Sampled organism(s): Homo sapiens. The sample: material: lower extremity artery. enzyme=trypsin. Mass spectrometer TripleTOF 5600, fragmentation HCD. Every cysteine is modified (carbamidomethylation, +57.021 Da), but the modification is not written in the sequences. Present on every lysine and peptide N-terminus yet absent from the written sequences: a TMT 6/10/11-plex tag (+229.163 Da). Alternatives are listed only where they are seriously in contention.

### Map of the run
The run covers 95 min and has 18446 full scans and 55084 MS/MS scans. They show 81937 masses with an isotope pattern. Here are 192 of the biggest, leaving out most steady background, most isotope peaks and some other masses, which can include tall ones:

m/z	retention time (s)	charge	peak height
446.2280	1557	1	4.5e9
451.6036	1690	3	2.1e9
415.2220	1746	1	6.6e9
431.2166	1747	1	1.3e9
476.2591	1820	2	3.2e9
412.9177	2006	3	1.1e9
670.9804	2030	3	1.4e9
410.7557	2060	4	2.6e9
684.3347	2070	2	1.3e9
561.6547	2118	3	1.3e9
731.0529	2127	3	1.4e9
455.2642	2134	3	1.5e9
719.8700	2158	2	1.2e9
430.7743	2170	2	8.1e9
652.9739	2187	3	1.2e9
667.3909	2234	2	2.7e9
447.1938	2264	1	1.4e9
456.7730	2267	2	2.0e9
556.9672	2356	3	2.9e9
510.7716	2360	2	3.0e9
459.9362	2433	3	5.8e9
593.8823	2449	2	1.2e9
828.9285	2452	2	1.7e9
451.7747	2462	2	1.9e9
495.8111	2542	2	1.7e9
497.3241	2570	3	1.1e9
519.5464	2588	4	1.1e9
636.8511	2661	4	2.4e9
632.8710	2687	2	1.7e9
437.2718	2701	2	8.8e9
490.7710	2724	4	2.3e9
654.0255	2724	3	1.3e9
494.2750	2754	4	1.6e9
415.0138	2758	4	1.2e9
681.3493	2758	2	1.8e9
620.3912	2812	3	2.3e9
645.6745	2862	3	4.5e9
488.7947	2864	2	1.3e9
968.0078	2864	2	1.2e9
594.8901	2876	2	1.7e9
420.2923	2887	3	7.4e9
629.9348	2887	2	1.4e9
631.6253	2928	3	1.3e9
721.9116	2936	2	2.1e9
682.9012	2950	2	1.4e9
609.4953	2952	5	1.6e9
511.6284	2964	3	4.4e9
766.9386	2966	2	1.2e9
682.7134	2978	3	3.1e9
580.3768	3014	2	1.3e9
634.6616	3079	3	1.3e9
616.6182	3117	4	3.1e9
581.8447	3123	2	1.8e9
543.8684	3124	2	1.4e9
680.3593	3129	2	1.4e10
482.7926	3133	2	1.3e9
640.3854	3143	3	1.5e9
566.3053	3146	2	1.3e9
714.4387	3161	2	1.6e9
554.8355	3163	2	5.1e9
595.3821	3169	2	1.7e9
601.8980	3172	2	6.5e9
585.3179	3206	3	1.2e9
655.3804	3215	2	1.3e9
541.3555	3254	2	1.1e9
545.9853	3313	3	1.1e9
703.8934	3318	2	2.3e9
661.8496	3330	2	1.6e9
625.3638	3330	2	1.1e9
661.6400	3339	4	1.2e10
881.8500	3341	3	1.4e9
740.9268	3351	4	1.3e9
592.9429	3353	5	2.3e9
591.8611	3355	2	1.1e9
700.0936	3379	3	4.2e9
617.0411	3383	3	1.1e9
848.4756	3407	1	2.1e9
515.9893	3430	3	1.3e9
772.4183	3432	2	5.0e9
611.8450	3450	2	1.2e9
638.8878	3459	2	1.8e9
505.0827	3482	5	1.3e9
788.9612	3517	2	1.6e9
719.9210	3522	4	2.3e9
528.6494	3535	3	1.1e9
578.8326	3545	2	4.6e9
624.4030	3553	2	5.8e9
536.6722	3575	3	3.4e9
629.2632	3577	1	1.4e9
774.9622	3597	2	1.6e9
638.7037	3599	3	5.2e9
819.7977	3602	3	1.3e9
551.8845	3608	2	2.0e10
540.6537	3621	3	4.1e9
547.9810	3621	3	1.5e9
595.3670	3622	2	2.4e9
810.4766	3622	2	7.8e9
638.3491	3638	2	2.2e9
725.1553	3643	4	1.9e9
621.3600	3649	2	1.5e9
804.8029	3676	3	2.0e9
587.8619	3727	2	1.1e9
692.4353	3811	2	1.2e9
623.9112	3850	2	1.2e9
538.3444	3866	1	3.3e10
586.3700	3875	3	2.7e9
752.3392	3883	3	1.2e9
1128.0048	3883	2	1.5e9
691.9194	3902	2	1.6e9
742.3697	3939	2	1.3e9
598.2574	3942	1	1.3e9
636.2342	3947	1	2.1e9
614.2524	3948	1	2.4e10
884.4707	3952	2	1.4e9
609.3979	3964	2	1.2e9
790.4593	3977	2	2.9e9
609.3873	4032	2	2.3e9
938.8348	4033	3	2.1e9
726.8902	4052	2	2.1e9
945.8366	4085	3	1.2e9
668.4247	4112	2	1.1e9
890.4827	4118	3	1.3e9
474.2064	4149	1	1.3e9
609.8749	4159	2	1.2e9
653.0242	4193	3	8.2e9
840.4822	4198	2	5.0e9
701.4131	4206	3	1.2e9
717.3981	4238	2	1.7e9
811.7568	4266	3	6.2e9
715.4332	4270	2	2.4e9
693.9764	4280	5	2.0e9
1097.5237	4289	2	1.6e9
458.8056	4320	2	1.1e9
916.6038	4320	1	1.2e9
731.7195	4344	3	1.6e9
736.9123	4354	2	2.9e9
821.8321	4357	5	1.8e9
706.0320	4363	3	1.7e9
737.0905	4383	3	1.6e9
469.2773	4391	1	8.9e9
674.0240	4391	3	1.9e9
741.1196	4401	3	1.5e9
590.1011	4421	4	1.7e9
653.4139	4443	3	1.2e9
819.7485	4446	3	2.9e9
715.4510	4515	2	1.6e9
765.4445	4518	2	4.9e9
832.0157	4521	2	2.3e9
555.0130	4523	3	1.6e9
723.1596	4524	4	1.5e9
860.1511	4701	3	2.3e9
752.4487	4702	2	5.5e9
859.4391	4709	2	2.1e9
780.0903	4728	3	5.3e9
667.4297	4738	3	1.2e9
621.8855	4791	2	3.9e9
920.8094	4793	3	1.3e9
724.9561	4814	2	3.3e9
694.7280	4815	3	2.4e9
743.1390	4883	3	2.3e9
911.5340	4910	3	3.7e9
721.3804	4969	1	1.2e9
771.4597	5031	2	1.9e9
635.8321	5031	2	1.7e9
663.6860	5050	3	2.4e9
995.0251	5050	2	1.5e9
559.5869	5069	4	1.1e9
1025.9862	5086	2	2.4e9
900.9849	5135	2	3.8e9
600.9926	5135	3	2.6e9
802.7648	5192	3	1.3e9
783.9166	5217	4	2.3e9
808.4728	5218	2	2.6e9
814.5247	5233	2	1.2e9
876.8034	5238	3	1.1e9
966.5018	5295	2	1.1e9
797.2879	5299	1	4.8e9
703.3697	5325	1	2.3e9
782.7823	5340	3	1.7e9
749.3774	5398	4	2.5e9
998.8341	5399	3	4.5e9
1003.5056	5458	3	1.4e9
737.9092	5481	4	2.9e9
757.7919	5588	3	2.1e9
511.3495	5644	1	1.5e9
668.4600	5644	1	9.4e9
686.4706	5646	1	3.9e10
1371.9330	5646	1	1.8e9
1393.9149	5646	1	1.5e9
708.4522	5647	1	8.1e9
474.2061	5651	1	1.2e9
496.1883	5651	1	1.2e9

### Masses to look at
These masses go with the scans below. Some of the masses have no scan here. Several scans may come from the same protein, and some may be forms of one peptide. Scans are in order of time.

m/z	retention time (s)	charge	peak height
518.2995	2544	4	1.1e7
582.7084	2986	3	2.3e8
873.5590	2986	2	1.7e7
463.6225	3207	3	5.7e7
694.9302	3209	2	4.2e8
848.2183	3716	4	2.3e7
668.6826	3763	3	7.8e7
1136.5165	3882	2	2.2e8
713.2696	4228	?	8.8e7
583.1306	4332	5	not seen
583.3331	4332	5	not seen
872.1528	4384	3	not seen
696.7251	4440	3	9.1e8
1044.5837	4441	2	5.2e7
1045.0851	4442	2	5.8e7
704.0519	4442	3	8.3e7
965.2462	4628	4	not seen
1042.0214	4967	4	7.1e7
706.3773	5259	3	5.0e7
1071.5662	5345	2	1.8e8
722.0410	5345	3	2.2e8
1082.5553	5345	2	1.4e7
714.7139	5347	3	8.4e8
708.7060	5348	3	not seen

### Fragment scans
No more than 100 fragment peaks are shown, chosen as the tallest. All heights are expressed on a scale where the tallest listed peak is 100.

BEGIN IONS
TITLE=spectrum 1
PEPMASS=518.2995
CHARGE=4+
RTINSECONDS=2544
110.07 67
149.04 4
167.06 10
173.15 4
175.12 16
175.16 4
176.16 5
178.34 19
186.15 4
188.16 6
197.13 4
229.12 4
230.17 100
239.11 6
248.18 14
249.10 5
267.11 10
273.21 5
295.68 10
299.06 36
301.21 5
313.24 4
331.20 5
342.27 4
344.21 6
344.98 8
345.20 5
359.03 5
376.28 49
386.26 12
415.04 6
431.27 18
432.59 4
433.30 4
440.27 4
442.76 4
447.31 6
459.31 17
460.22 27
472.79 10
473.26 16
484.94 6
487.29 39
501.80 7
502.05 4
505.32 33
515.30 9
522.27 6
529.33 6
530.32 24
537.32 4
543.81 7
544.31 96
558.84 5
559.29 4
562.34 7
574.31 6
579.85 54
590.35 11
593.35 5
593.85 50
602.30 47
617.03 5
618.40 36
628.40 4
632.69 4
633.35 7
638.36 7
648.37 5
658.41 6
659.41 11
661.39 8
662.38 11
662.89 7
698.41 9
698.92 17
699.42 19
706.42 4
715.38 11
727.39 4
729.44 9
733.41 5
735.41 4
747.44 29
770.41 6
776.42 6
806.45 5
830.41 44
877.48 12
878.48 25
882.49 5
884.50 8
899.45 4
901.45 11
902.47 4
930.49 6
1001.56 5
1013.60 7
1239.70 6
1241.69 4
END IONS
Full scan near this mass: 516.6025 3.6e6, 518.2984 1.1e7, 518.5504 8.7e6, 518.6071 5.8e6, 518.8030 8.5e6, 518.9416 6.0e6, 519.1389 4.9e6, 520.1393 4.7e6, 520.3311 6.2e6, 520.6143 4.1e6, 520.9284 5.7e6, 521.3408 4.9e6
Possible peptides:
  DDVGKNVHELEK | near certain
Annotated peaks: 110.07: imm. H, 230.17: whole tag, 345.20: b1+, 376.28: y1+, 442.76: y5++, 460.22: b2+, 484.94: b9+++, 487.29: b5++, 505.32: y2+, 529.33: internal-GKN, 544.31: b6++, 559.29: b3+, 593.85: b7++, 618.40: y3+, 628.40: internal-VGKN, 662.38: b8++, 729.44: y4-H2O+, 747.44: y4+, 884.50: y5+

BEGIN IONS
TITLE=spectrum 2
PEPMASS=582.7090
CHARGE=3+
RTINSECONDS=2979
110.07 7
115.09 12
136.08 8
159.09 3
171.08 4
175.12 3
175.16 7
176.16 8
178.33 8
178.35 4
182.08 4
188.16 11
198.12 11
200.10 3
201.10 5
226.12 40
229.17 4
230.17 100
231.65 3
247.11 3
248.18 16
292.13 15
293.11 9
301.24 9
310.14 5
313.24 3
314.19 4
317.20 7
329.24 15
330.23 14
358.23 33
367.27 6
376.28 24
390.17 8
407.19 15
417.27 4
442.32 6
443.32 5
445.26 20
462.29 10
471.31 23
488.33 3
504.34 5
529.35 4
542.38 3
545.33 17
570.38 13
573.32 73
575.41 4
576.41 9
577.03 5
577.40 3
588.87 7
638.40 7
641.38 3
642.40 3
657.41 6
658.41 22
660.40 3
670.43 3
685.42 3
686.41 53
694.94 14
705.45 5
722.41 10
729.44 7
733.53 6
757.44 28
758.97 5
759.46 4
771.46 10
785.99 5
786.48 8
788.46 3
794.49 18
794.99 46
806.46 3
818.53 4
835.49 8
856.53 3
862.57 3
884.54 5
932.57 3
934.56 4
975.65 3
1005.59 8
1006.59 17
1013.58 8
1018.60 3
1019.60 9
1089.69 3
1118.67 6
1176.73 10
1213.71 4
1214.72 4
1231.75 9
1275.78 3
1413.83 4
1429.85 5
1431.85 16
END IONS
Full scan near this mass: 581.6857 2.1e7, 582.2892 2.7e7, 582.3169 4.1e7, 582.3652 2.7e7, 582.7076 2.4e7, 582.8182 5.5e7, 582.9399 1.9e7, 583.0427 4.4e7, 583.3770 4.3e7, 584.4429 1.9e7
Possible peptides:
  QLVSNLEKK | near certain
Annotated peaks: 230.17: whole tag, 330.23: a1+, 358.23: b1+, 367.27: y2++, 376.28: y1+, 443.32: a2+, 471.31: b2+, 488.33: y4++, 542.38: a3+, 570.38: b3+, 577.03: p-NH3+++, 588.87: y6++, 638.40: y7++, 657.41: b4+, 694.94: y8++, 733.53: y2+, 771.46: b5+, 862.57: y3+, 884.54: b6+, 975.65: y4+, 1013.58: b7+, 1089.69: y5+, 1176.73: y6+, 1275.78: y7+

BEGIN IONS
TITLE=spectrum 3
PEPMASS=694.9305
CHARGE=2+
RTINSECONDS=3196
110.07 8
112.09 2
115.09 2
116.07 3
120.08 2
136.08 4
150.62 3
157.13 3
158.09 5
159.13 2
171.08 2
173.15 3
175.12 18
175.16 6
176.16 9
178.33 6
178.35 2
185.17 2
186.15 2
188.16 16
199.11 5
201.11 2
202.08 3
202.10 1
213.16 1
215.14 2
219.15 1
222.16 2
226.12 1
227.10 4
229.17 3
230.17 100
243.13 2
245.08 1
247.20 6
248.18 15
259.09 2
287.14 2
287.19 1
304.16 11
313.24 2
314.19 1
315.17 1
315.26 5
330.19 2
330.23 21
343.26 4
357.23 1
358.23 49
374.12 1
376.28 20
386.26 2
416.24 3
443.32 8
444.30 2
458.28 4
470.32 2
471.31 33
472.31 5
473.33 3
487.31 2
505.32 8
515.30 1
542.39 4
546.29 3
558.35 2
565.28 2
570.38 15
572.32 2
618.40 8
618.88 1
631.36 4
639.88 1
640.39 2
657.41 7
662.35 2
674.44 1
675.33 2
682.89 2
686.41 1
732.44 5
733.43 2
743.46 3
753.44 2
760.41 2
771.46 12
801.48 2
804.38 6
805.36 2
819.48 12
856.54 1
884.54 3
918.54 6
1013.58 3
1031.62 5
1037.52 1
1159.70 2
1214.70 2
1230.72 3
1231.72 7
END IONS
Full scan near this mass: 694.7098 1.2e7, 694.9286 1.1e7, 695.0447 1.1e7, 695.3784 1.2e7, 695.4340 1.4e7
Relative to scan 2, this peptide measures about 357.26 Da lighter. The peaks in common include scan 2's b1+, b2+, b3+, b4+, b5+, b6+, b7+ and y1+. Shifted by that mass: scan 2's y3+ to 505.32 (y2+ here), y4+ to 618.40 (y3+ here), y5+ to 732.44 (y4+ here), y6+ to 819.48 (y5+ here), y7+ to 918.54 (y6+ here).
Possible peptides:
  QLVSNLEK | near certain
Annotated peaks: 230.17: whole tag, 315.17: internal-SNL, 330.23: a1+, 358.23: b1+, 376.28: y1+, 443.32: a2+, 471.31: b2+, 487.31: y2-H2O+, 505.32: y2+, 542.39: a3+, 570.38: b3+, 618.40: y3+, 640.39: b4-NH3+, 657.41: b4+, 686.41: p-NH3++, 732.44: y4+, 743.46: a5+, 753.44: b5-H2O+, 771.46: b5+, 801.48: y5-H2O+, 819.48: y5+, 856.54: a6+, 884.54: b6+, 918.54: y6+, 1013.58: b7+, 1031.62: y7+

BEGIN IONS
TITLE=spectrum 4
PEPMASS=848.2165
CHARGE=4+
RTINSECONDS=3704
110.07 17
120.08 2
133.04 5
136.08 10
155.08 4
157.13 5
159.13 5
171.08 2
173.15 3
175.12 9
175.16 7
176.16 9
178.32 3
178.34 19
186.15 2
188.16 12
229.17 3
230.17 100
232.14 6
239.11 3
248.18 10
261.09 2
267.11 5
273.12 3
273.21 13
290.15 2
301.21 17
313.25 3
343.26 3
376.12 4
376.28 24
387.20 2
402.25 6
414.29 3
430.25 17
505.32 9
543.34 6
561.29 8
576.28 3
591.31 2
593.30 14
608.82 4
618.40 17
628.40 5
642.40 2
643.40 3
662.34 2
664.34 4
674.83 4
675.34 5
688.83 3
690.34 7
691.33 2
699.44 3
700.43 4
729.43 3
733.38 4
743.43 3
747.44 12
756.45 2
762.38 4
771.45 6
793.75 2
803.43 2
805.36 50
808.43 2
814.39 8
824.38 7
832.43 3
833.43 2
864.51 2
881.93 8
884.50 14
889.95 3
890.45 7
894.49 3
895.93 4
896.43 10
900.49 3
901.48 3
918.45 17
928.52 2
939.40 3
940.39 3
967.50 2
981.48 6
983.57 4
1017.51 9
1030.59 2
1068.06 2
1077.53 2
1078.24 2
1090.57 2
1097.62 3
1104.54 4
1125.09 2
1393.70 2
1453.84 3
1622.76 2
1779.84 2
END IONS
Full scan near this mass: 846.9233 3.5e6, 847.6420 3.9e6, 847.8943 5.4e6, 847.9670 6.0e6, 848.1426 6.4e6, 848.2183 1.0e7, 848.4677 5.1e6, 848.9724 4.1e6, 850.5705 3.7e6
Possible peptides:
  AEMEDLVSSKDDVGKNVHELEK with an M+1 precursor | near certain
Annotated peaks: 110.07: imm. H, 230.17: whole tag, 273.21: a1+, 301.21: b1+, 376.12: internal-MED, 376.28: y1+, 402.25: a2+, 430.25: b2+, 505.32: y2+, 561.29: b3+, 618.40: y3+, 628.40: internal-VGKN, 662.34: a4+, 690.34: b4+, 729.43: y4-H2O+, 747.44: y4+, 756.45: y9++, 805.36: b5+, 832.43: b11++, 884.50: y5+, 889.95: b12++, 890.45: a6+, 918.45: b6+, 983.57: y6+, 1017.51: b7+, 1097.62: y7+, 1104.54: b8+

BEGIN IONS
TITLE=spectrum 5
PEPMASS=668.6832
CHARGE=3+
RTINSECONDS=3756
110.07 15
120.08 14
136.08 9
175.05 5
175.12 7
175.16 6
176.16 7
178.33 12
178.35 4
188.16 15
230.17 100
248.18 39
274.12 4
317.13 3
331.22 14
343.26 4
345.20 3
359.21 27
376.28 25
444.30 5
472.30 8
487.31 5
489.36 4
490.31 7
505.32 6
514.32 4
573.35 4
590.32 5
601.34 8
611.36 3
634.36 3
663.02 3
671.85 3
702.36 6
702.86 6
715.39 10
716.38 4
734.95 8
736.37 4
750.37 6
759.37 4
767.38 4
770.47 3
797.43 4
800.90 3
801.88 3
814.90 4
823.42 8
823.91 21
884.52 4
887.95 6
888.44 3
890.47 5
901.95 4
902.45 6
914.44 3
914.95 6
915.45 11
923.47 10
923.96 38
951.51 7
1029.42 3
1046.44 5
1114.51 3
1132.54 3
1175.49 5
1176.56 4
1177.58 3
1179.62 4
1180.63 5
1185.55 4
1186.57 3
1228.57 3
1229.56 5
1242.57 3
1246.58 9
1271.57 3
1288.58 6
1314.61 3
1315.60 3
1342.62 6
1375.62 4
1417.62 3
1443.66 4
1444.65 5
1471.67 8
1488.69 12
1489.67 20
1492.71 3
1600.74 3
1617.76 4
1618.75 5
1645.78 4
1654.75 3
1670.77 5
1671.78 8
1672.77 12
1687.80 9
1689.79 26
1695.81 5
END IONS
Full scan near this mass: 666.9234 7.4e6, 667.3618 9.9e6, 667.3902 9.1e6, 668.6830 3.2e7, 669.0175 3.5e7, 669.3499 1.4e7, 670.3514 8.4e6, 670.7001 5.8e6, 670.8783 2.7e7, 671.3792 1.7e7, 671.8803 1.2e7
Possible peptides: none found

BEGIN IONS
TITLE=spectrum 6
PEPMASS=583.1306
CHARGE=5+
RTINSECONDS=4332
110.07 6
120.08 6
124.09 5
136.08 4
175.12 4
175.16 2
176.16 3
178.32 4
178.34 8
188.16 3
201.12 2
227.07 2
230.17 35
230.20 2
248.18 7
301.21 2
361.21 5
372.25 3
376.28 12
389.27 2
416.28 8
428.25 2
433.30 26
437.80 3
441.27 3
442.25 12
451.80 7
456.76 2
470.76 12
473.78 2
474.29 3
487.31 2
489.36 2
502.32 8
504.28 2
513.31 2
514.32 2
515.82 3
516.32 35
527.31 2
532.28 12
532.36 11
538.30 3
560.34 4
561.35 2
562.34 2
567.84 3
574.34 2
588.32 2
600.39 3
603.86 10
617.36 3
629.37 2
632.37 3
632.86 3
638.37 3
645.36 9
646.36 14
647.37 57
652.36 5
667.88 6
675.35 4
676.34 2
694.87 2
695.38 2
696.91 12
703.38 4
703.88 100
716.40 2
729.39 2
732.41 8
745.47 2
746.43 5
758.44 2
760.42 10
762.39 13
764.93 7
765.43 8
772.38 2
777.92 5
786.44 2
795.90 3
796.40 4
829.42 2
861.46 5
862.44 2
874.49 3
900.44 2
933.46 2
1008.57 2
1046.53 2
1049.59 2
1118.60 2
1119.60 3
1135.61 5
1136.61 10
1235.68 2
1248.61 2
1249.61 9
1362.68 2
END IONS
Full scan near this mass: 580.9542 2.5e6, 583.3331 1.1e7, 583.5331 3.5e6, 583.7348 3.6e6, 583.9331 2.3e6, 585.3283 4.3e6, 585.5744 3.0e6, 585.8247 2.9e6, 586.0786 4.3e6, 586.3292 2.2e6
Possible peptides:
  MLKAEMEDLVSSKDDVGK | near certain
Annotated peaks: 230.17: whole tag, 361.21: b1+, 376.28: y1+, 416.28: b3++, 433.30: y2+, 451.80: b4++, 474.29: b2+, 516.32: b5++, 532.36: y3+, 588.32: internal-KDD, 603.86: y7++, 638.37: y8-H2O++, 646.36: b7++, 647.37: y8++, 675.35: internal-SKDD, 694.87: b8-H2O++, 695.38: b8-H2O++ 13C, 696.91: y9++, 703.88: b8++, 760.42: b9++

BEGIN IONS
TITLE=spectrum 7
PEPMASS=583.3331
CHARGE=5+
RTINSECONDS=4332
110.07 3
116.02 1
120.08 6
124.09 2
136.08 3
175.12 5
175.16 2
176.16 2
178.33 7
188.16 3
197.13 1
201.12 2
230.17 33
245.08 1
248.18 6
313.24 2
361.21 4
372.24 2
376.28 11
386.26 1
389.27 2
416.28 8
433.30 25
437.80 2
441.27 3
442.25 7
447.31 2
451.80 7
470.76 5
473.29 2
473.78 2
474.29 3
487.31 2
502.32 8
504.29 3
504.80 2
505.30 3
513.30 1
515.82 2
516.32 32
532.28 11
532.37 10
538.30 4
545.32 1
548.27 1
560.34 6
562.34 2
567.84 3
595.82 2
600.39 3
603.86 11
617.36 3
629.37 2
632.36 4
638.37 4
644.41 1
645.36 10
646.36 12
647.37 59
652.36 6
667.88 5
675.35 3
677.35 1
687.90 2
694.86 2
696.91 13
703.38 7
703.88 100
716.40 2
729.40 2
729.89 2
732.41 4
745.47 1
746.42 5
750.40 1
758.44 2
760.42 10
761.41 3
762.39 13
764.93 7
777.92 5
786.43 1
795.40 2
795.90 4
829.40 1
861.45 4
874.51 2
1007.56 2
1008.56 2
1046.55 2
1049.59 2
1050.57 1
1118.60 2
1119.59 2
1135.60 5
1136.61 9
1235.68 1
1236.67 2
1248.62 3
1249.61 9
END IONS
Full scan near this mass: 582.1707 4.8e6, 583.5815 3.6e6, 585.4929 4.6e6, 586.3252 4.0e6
Possible peptides:
  MLKAEMEDLVSSKDDVGK with an M+1 precursor | near certain
Annotated peaks: 230.17: whole tag, 245.08: internal-ED, 361.21: b1+, 376.28: y1+, 416.28: b3++, 433.30: y2+, 451.80: b4++, 473.29: internal-KD, 474.29: b2+, 516.32: b5++, 532.37: y3+, 560.34: y6++, 603.86: y7++, 638.37: y8-H2O++, 646.36: b7++, 647.37: y8++, 675.35: internal-SKDD, 687.90: y9-H2O++, 694.86: b8-H2O++, 696.91: y9++, 703.88: b8++, 760.42: b9++

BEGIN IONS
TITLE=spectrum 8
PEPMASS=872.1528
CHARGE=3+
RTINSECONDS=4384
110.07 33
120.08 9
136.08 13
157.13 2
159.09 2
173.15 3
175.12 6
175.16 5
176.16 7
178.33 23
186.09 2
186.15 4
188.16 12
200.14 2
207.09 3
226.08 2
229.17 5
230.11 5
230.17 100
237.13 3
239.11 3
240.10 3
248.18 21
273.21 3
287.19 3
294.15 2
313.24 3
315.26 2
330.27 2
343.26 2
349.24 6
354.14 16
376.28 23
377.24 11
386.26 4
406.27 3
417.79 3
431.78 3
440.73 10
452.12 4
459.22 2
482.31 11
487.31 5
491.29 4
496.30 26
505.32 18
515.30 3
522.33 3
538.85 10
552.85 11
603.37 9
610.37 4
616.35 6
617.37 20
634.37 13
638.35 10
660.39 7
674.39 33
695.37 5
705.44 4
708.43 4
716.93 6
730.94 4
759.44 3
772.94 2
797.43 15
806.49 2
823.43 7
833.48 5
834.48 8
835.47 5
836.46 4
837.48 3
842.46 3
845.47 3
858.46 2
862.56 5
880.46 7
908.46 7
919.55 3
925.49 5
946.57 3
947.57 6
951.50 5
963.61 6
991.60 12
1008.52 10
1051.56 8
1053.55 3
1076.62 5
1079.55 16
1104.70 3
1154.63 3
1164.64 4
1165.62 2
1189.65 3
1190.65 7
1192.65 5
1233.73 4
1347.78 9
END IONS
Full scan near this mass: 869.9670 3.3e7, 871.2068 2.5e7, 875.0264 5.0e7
Possible peptides:
  FQKEIENLTQQYEEK | near certain
Annotated peaks: 120.08: imm. F, 136.08: imm. Y, 230.17: whole tag, 349.24: a1+, 376.28: y1+, 377.24: b1+, 431.78: b3++, 487.31: y2-H2O+, 496.30: b4++, 505.32: y2+, 552.85: b5++, 616.35: y3-H2O+, 617.37: b6++, 634.37: y3+, 674.39: b7++, 730.94: b8++, 772.94: b9-NH3++, 797.43: y4+, 862.56: b3+, 908.46: y5-NH3+, 925.49: y5+, 963.61: a4+, 991.60: b4+, 1053.55: y6+, 1233.73: b6+, 1347.78: b7+

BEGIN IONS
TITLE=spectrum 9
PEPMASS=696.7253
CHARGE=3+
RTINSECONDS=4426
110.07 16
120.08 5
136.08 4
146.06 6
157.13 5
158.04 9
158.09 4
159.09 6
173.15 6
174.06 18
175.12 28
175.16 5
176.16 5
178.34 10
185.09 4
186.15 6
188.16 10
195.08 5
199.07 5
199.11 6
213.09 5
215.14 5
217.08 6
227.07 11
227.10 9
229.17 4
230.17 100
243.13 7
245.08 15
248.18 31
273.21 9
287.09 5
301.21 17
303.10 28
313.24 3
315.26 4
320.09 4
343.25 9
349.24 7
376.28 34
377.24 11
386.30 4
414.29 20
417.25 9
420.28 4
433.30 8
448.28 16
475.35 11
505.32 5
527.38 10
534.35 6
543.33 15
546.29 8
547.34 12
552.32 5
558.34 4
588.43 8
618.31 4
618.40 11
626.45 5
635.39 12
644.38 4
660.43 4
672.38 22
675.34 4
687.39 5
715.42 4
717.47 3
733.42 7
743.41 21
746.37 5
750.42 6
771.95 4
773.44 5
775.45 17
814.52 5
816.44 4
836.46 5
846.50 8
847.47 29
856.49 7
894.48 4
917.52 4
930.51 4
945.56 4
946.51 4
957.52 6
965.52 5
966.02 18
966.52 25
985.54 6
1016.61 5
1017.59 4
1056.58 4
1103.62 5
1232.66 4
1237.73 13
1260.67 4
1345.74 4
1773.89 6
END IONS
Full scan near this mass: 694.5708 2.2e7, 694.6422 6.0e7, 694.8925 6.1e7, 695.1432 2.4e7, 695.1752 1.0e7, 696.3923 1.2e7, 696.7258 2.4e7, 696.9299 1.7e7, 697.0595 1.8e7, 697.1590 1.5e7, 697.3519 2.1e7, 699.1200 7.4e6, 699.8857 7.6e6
Possible peptides:
  ALEEALEAKEELER | near certain
Annotated peaks: 158.09: y1-NH3+, 175.12: y1+, 230.17: whole tag, 273.21: a1+, 301.21: b1+, 386.30: a2+, 414.29: b2+, 417.25: y3+, 543.33: b3+, 546.29: y4+, 552.32: y7++, 558.34: internal-EAK, 644.38: a4+, 672.38: b4+, 675.34: y5+, 687.39: internal-EAKE, 715.42: a5+, 743.41: b5+, 771.95: b10++, 836.46: b11++, 856.49: b6+, 894.48: y13++, 957.52: b13++, 985.54: b7+, 1056.58: b8+, 1103.62: y7+, 1232.66: y8+, 1345.74: y9+

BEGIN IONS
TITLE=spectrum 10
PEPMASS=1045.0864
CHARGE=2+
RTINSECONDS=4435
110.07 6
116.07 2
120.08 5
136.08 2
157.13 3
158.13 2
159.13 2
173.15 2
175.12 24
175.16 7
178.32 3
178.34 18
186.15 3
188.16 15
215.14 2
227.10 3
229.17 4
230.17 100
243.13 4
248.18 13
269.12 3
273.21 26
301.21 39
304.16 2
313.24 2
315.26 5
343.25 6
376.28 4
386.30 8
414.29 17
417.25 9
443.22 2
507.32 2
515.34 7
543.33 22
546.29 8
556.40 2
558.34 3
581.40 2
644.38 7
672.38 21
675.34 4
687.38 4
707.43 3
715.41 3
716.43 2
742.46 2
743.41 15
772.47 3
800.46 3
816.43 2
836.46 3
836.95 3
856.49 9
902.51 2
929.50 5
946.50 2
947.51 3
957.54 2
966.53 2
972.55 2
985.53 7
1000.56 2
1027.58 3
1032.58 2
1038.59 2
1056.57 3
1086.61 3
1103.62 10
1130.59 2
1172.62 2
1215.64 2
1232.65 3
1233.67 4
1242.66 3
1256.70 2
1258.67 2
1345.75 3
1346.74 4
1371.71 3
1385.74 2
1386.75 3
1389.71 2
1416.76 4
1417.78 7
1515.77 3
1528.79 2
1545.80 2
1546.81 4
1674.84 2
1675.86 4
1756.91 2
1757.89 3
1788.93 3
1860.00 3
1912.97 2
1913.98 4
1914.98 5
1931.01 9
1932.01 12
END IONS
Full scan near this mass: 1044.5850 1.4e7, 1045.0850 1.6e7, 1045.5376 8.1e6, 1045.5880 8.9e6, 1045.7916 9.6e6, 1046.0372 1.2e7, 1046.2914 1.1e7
Possible peptides:
  ALEEALEAKEELER with an M+1 precursor | near certain
Annotated peaks: 175.12: y1+, 215.14: internal-LE-CO, 230.17: whole tag, 243.13: internal-LE, 273.21: a1+, 301.21: b1+, 304.16: y2+, 386.30: a2+, 414.29: b2+, 417.25: y3+, 515.34: a3+, 543.33: b3+, 546.29: y4+, 558.34: internal-EAK, 644.38: a4+, 672.38: b4+, 675.34: y5+, 687.38: internal-EAKE, 707.43: b9++, 743.41: b5+, 836.46: b11++, 856.49: b6+, 957.54: b13++, 985.53: b7+, 1032.58: y6+, 1056.57: b8+, 1086.61: y7-NH3+, 1103.62: y7+, 1215.64: y8-NH3+, 1232.65: y8+, 1233.67: y8+ 13C, 1345.75: y9+, 1416.76: y10+, 1528.79: y11-NH3+, 1545.80: y11+, 1546.81: y11+ 13C

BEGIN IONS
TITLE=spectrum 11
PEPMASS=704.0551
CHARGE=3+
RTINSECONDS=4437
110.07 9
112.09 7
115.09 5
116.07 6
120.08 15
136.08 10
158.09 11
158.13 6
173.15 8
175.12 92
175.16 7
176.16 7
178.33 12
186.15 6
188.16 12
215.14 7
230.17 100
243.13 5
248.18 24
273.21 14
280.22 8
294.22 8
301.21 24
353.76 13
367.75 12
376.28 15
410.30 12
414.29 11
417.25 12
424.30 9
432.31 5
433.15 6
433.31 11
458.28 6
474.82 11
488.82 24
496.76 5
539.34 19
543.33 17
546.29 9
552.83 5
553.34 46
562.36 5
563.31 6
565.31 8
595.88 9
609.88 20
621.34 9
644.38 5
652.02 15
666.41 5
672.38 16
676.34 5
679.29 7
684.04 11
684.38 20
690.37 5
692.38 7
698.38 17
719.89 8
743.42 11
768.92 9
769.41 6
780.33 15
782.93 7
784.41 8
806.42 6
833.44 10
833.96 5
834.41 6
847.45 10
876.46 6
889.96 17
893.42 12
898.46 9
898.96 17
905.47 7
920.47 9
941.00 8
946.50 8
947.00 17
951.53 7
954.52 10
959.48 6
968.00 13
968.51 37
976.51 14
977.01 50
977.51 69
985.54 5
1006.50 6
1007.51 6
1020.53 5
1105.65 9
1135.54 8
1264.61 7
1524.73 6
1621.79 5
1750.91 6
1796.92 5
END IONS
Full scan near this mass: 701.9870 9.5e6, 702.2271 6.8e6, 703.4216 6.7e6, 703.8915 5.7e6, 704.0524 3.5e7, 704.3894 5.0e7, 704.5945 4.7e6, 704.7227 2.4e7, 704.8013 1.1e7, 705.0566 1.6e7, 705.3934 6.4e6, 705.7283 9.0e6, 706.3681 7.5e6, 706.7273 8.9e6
Compared with scan 9, this peptide measures about 21.99 Da heavier. Recurring here: scan 9's b2+, b3+, b4+, b5+, b7+, y1+, y3+ and y4+. Moved by the same mass, divided by the ion's charge: that scan's b10++ to 782.93, b11++ to 847.45, b13++ to 968.51, y7++ to 563.31, y13++ to 905.47.
Possible peptides:
  ALEEALEAKEELER with a sodium ion in place of a proton (+21.982 Da); the site is not settled | very likely
Annotated peaks: 112.09: imm. R-NH3, 158.09: y1-NH3+, 175.12: y1+, 230.17: whole tag, 273.21: a1+, 301.21: b1+, 414.29: b2+, 417.25: y3+, 543.33: b3+, 546.29: y4+, 563.31: y7++, 644.38: a4+, 672.38: b4+, 684.38: y9++, 698.38: p-NH3+++, 719.89: y10++, 743.42: b5+, 782.93: b10++, 784.41: y11++, 847.45: b11++, 905.47: y13++, 968.51: b13++, 985.54: b7+

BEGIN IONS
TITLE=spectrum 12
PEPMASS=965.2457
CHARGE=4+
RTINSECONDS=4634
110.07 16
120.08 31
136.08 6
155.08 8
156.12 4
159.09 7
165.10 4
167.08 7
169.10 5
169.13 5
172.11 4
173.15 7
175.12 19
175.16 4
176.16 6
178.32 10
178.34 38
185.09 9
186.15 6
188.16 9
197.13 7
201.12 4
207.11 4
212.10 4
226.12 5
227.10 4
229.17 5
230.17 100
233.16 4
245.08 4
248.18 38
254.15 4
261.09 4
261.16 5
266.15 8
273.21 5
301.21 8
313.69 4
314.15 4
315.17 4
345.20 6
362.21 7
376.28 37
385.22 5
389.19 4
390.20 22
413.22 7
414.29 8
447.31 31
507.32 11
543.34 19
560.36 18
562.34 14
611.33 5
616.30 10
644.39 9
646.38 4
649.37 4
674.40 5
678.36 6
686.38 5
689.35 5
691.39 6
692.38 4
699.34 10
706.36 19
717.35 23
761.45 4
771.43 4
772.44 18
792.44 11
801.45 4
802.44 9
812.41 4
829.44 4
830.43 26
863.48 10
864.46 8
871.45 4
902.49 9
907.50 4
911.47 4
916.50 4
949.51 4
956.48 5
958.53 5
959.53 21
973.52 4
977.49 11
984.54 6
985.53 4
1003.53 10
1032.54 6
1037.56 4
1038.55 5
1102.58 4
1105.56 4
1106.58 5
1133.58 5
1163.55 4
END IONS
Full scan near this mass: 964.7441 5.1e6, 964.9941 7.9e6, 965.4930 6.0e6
Possible peptides:
  ALETQMEEM[Oxidation]KTQLEELEDELQATEDAK with an M+2 precursor | likely
  ALETQM[Oxidation]EEMKTQLEELEDELQATEDAK with an M+2 precursor | long shot
Annotated peaks (first sequence): 230.17: whole tag, 273.21: a1+, 301.21: b1+, 376.28: y1+, 414.29: b2+, 447.31: y2+, 543.34: b3+, 562.34: y3+, 644.39: b4+, 691.39: y4+, 772.44: b5+, 792.44: y5+, 863.48: y6+, 973.52: y7-H2O+, 1032.54: b7+, 1133.58: b15++

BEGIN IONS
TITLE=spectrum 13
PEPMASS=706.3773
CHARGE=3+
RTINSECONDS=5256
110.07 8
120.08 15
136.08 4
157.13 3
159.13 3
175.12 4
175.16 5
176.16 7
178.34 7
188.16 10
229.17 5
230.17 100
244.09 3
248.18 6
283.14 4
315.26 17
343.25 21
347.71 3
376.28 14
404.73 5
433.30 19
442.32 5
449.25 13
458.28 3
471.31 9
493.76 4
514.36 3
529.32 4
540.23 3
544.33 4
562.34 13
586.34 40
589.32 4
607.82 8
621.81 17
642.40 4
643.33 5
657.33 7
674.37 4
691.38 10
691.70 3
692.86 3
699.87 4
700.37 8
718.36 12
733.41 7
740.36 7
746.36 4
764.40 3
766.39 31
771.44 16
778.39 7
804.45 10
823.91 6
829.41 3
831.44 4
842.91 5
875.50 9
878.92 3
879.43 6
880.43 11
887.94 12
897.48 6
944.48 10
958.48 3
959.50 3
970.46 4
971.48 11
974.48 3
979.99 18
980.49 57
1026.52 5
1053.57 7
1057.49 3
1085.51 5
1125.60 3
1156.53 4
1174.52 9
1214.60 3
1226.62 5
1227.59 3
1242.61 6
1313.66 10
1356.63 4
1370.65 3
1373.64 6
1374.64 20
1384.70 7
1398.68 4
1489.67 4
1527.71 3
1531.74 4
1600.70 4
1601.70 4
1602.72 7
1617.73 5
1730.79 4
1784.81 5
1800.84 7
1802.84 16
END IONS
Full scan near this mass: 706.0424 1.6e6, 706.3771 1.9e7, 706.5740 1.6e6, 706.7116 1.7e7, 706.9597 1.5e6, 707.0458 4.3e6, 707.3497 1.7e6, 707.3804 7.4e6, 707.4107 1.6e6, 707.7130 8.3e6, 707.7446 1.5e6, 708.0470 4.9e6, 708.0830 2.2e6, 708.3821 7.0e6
Possible peptides:
  LQDFASTVEALEEGK plus a sodium ion in place of a proton (+21.982 Da), site not determined | very likely
Annotated peaks: 120.08: imm. F, 230.17: whole tag, 315.26: a1+, 343.25: b1+, 376.28: y1+, 433.30: y2+, 471.31: b2+, 544.33: y3-H2O+, 562.34: y3+, 586.34: b3+, 674.37: y4-NH3+, 691.38: y4+, 692.86: y11++, 700.37: p-H2O+++, 733.41: b4+, 766.39: y12++, 804.45: b5+, 823.91: y13++, 875.50: y6+, 878.92: y14-H2O++, 879.43: y14-NH3++, 887.94: y14++, 1026.52: y7+, 1125.60: y8+, 1242.61: b9+, 1313.66: b10+, 1384.70: y11+

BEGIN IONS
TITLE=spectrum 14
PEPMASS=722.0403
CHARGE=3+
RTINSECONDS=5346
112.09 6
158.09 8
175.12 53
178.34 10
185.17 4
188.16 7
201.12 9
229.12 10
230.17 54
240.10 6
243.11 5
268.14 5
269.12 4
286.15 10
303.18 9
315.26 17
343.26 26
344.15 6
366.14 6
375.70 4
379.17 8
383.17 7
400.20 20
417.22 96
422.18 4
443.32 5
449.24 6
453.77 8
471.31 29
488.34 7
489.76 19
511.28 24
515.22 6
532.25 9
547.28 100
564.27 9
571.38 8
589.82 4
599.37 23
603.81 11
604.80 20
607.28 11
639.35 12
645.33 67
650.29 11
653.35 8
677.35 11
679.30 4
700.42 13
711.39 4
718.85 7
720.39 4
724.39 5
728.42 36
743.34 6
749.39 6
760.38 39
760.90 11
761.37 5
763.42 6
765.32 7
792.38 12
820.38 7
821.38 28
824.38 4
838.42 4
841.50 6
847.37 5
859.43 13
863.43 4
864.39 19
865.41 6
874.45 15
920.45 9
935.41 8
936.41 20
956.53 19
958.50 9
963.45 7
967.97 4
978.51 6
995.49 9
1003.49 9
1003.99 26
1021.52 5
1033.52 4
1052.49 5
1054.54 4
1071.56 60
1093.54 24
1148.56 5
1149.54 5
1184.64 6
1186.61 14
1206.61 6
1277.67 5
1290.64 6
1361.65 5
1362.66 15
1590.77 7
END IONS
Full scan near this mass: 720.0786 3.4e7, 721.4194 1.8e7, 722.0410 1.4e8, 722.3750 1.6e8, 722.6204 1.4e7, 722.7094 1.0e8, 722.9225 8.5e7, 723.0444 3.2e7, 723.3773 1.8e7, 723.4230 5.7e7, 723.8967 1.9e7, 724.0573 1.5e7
Possible peptides:
  LQQELDDLVVDLDNQR with a sodium ion in place of a proton (+21.982 Da) (unlocalised) | very likely
Annotated peaks: 112.09: imm. R-NH3, 158.09: y1-NH3+, 175.12: y1+, 201.12: internal-DL-CO, 229.12: internal-DL, 230.17: whole tag, 243.11: internal-NQ, 286.15: y2-NH3+, 303.18: y2+, 315.26: a1+, 343.26: b1+, 344.15: internal-DLD, 400.20: y3-NH3+, 417.22: y3+, 443.32: a2+, 471.31: b2+, 515.22: y4-NH3+, 532.25: y4+, 571.38: a3+, 599.37: b3+, 645.33: y5+, 700.42: a4+, 711.39: b4-NH3+, 718.85: y12++, 728.42: b4+, 743.34: y6-NH3+, 841.50: b5+, 859.43: y7+, 958.50: y8+, 978.51: b6+, 1093.54: b7+, 1186.61: y10+, 1206.61: b8+

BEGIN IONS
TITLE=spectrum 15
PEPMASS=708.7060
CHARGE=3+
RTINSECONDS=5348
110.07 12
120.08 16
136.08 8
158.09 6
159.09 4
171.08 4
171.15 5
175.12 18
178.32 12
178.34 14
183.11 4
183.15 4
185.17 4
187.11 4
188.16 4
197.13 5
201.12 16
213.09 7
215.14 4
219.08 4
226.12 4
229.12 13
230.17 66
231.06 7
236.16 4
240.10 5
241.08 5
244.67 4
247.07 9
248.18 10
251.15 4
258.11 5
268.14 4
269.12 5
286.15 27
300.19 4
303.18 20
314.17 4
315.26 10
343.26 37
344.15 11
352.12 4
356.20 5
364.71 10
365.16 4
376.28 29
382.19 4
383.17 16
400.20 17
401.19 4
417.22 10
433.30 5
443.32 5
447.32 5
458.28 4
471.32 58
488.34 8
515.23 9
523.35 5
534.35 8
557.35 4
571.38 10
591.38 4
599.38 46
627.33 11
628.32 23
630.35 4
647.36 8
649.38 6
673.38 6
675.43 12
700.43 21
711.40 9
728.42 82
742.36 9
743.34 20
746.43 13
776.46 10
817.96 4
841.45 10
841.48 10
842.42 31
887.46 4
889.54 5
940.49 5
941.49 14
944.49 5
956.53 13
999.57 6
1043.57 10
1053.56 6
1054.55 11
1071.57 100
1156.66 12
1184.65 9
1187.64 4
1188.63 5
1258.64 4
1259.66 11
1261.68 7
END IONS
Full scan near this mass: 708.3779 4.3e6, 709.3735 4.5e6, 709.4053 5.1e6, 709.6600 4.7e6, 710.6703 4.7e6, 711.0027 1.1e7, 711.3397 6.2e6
Possible peptides:
  LQQELDDLVVDLD[Dehydrated]NQR | toss-up
  LQQELDDLVVD[Dehydrated]LDNQR | long shot
Annotated peaks (first sequence): 158.09: y1-NH3+, 175.12: y1+, 201.12: internal-LD-CO, 229.12: internal-LD, 230.17: whole tag, 231.06: internal-DD, 240.10: internal-QE-H2O, 258.11: internal-QE, 286.15: y2-NH3+, 303.18: y2+, 314.17: internal-VVD, 315.26: a1+, 343.26: b1+, 344.15: internal-LDD, 400.20: y3-NH3+, 417.22: y3+, 443.32: a2+, 471.32: b2+, 571.38: a3+, 599.38: b3+, 627.33: y5+, 700.43: a4+, 711.40: b4-NH3+, 728.42: b4+, 742.36: y6+, 940.49: y8+, 956.53: b6+, 1053.56: y9+, 1054.55: b7-NH3+, 1071.57: b7+, 1184.65: b8+

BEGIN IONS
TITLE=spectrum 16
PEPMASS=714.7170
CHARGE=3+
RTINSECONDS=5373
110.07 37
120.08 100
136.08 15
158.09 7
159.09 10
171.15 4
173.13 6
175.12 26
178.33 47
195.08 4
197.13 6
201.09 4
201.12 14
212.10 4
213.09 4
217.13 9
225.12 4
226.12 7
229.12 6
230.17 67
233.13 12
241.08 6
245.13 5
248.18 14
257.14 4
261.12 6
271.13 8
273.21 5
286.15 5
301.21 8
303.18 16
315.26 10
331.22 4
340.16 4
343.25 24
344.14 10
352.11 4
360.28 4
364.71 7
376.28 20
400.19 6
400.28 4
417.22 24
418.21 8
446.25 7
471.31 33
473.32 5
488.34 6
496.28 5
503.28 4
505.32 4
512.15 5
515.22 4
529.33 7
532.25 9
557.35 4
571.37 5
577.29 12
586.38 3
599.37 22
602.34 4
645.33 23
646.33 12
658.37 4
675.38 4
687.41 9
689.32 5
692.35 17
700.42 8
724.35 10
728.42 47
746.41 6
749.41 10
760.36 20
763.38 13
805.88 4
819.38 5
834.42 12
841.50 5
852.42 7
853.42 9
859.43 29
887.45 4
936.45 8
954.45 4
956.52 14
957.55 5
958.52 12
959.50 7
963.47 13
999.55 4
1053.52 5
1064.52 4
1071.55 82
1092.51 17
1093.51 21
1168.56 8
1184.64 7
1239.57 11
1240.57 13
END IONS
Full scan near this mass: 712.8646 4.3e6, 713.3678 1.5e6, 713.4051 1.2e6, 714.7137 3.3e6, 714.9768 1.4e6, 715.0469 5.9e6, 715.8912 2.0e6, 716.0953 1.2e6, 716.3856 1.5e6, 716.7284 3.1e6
Against scan 14, this peptide measures about 21.97 Da lighter. The peaks in common include that scan's b4+, b5+, y1+, y2+, y3+, y4+, y5+ and y7+. Shifted by that mass: that scan's b6+ to 956.52, b7+ to 1071.55, b8+ to 1184.64.
Possible peptides:
  LQQELDDLVVDLDNQR | near certain
Annotated peaks: 158.09: y1-NH3+, 175.12: y1+, 230.17: whole tag, 286.15: y2-NH3+, 303.18: y2+, 315.26: a1+, 343.25: b1+, 344.14: internal-LDD, 400.19: y3-NH3+, 417.22: y3+, 471.31: b2+, 515.22: y4-NH3+, 532.25: y4+, 571.37: a3+, 599.37: b3+, 645.33: y5+, 700.42: a4+, 728.42: b4+, 760.36: y6+, 763.38: y13-H2O++, 841.50: b5+, 859.43: y7+, 956.52: b6+, 1071.55: b7+, 1184.64: b8+

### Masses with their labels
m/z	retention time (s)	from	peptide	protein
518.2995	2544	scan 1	DDVGKNVHELEK	MYH11 (or a close relative)
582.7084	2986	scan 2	QLVSNLEKK	MYH11
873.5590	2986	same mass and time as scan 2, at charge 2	QLVSNLEKK	MYH11
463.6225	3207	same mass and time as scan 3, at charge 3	QLVSNLEK	MYH11
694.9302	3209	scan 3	QLVSNLEK	MYH11
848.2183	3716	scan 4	AEMEDLVSSKDDVGKNVHELEK with an M+1 precursor	MYH11
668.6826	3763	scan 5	no label	-
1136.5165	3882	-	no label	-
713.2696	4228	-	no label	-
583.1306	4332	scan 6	MLKAEMEDLVSSKDDVGK	MYH11
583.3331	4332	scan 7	MLKAEMEDLVSSKDDVGK with an M+1 precursor	MYH11
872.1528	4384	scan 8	FQKEIENLTQQYEEK	MYH11
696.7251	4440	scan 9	ALEEALEAKEELER	MYH11
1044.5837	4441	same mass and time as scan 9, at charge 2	ALEEALEAKEELER	MYH11
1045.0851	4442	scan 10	ALEEALEAKEELER with an M+1 precursor	MYH11
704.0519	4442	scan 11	ALEEALEAKEELER + a sodium ion in place of a proton (+21.982 Da) (site open)	MYH11
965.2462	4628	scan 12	ALETQMEEM[Oxidation]KTQLEELEDELQATEDAK with an M+2 precursor (site uncertain)	MYH11
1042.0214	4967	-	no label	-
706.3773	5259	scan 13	LQDFASTVEALEEGK with a sodium ion in place of a proton (+21.982 Da) (unlocalised)	MYH11
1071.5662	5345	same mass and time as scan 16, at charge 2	LQQELDDLVVDLDNQR	MYH11
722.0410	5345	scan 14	LQQELDDLVVDLDNQR and a sodium ion in place of a proton (+21.982 Da), position not fixed by the fragments	MYH11
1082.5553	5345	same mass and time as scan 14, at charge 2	LQQELDDLVVDLDNQR plus a sodium ion in place of a proton (+21.982 Da), site not determined	MYH11
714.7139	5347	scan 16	LQQELDDLVVDLDNQR	MYH11
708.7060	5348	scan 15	LQQELDDLVVDLD[Dehydrated]NQR (site uncertain)	MYH11

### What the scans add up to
- Scans 1, 2, 3, 4, 6, 7, 8, 9, 10, 11, 12, 13, 14, 15 and 16: 10 peptides of Myosin-11 (MYH11, P35749). These scans cover residues 1380-1394, 1397-1411, 1425-1449, 1491-1504, 1508-1532 and 1536-1562 of its 1972 residues. 1 of the peptides could also come from a close relative.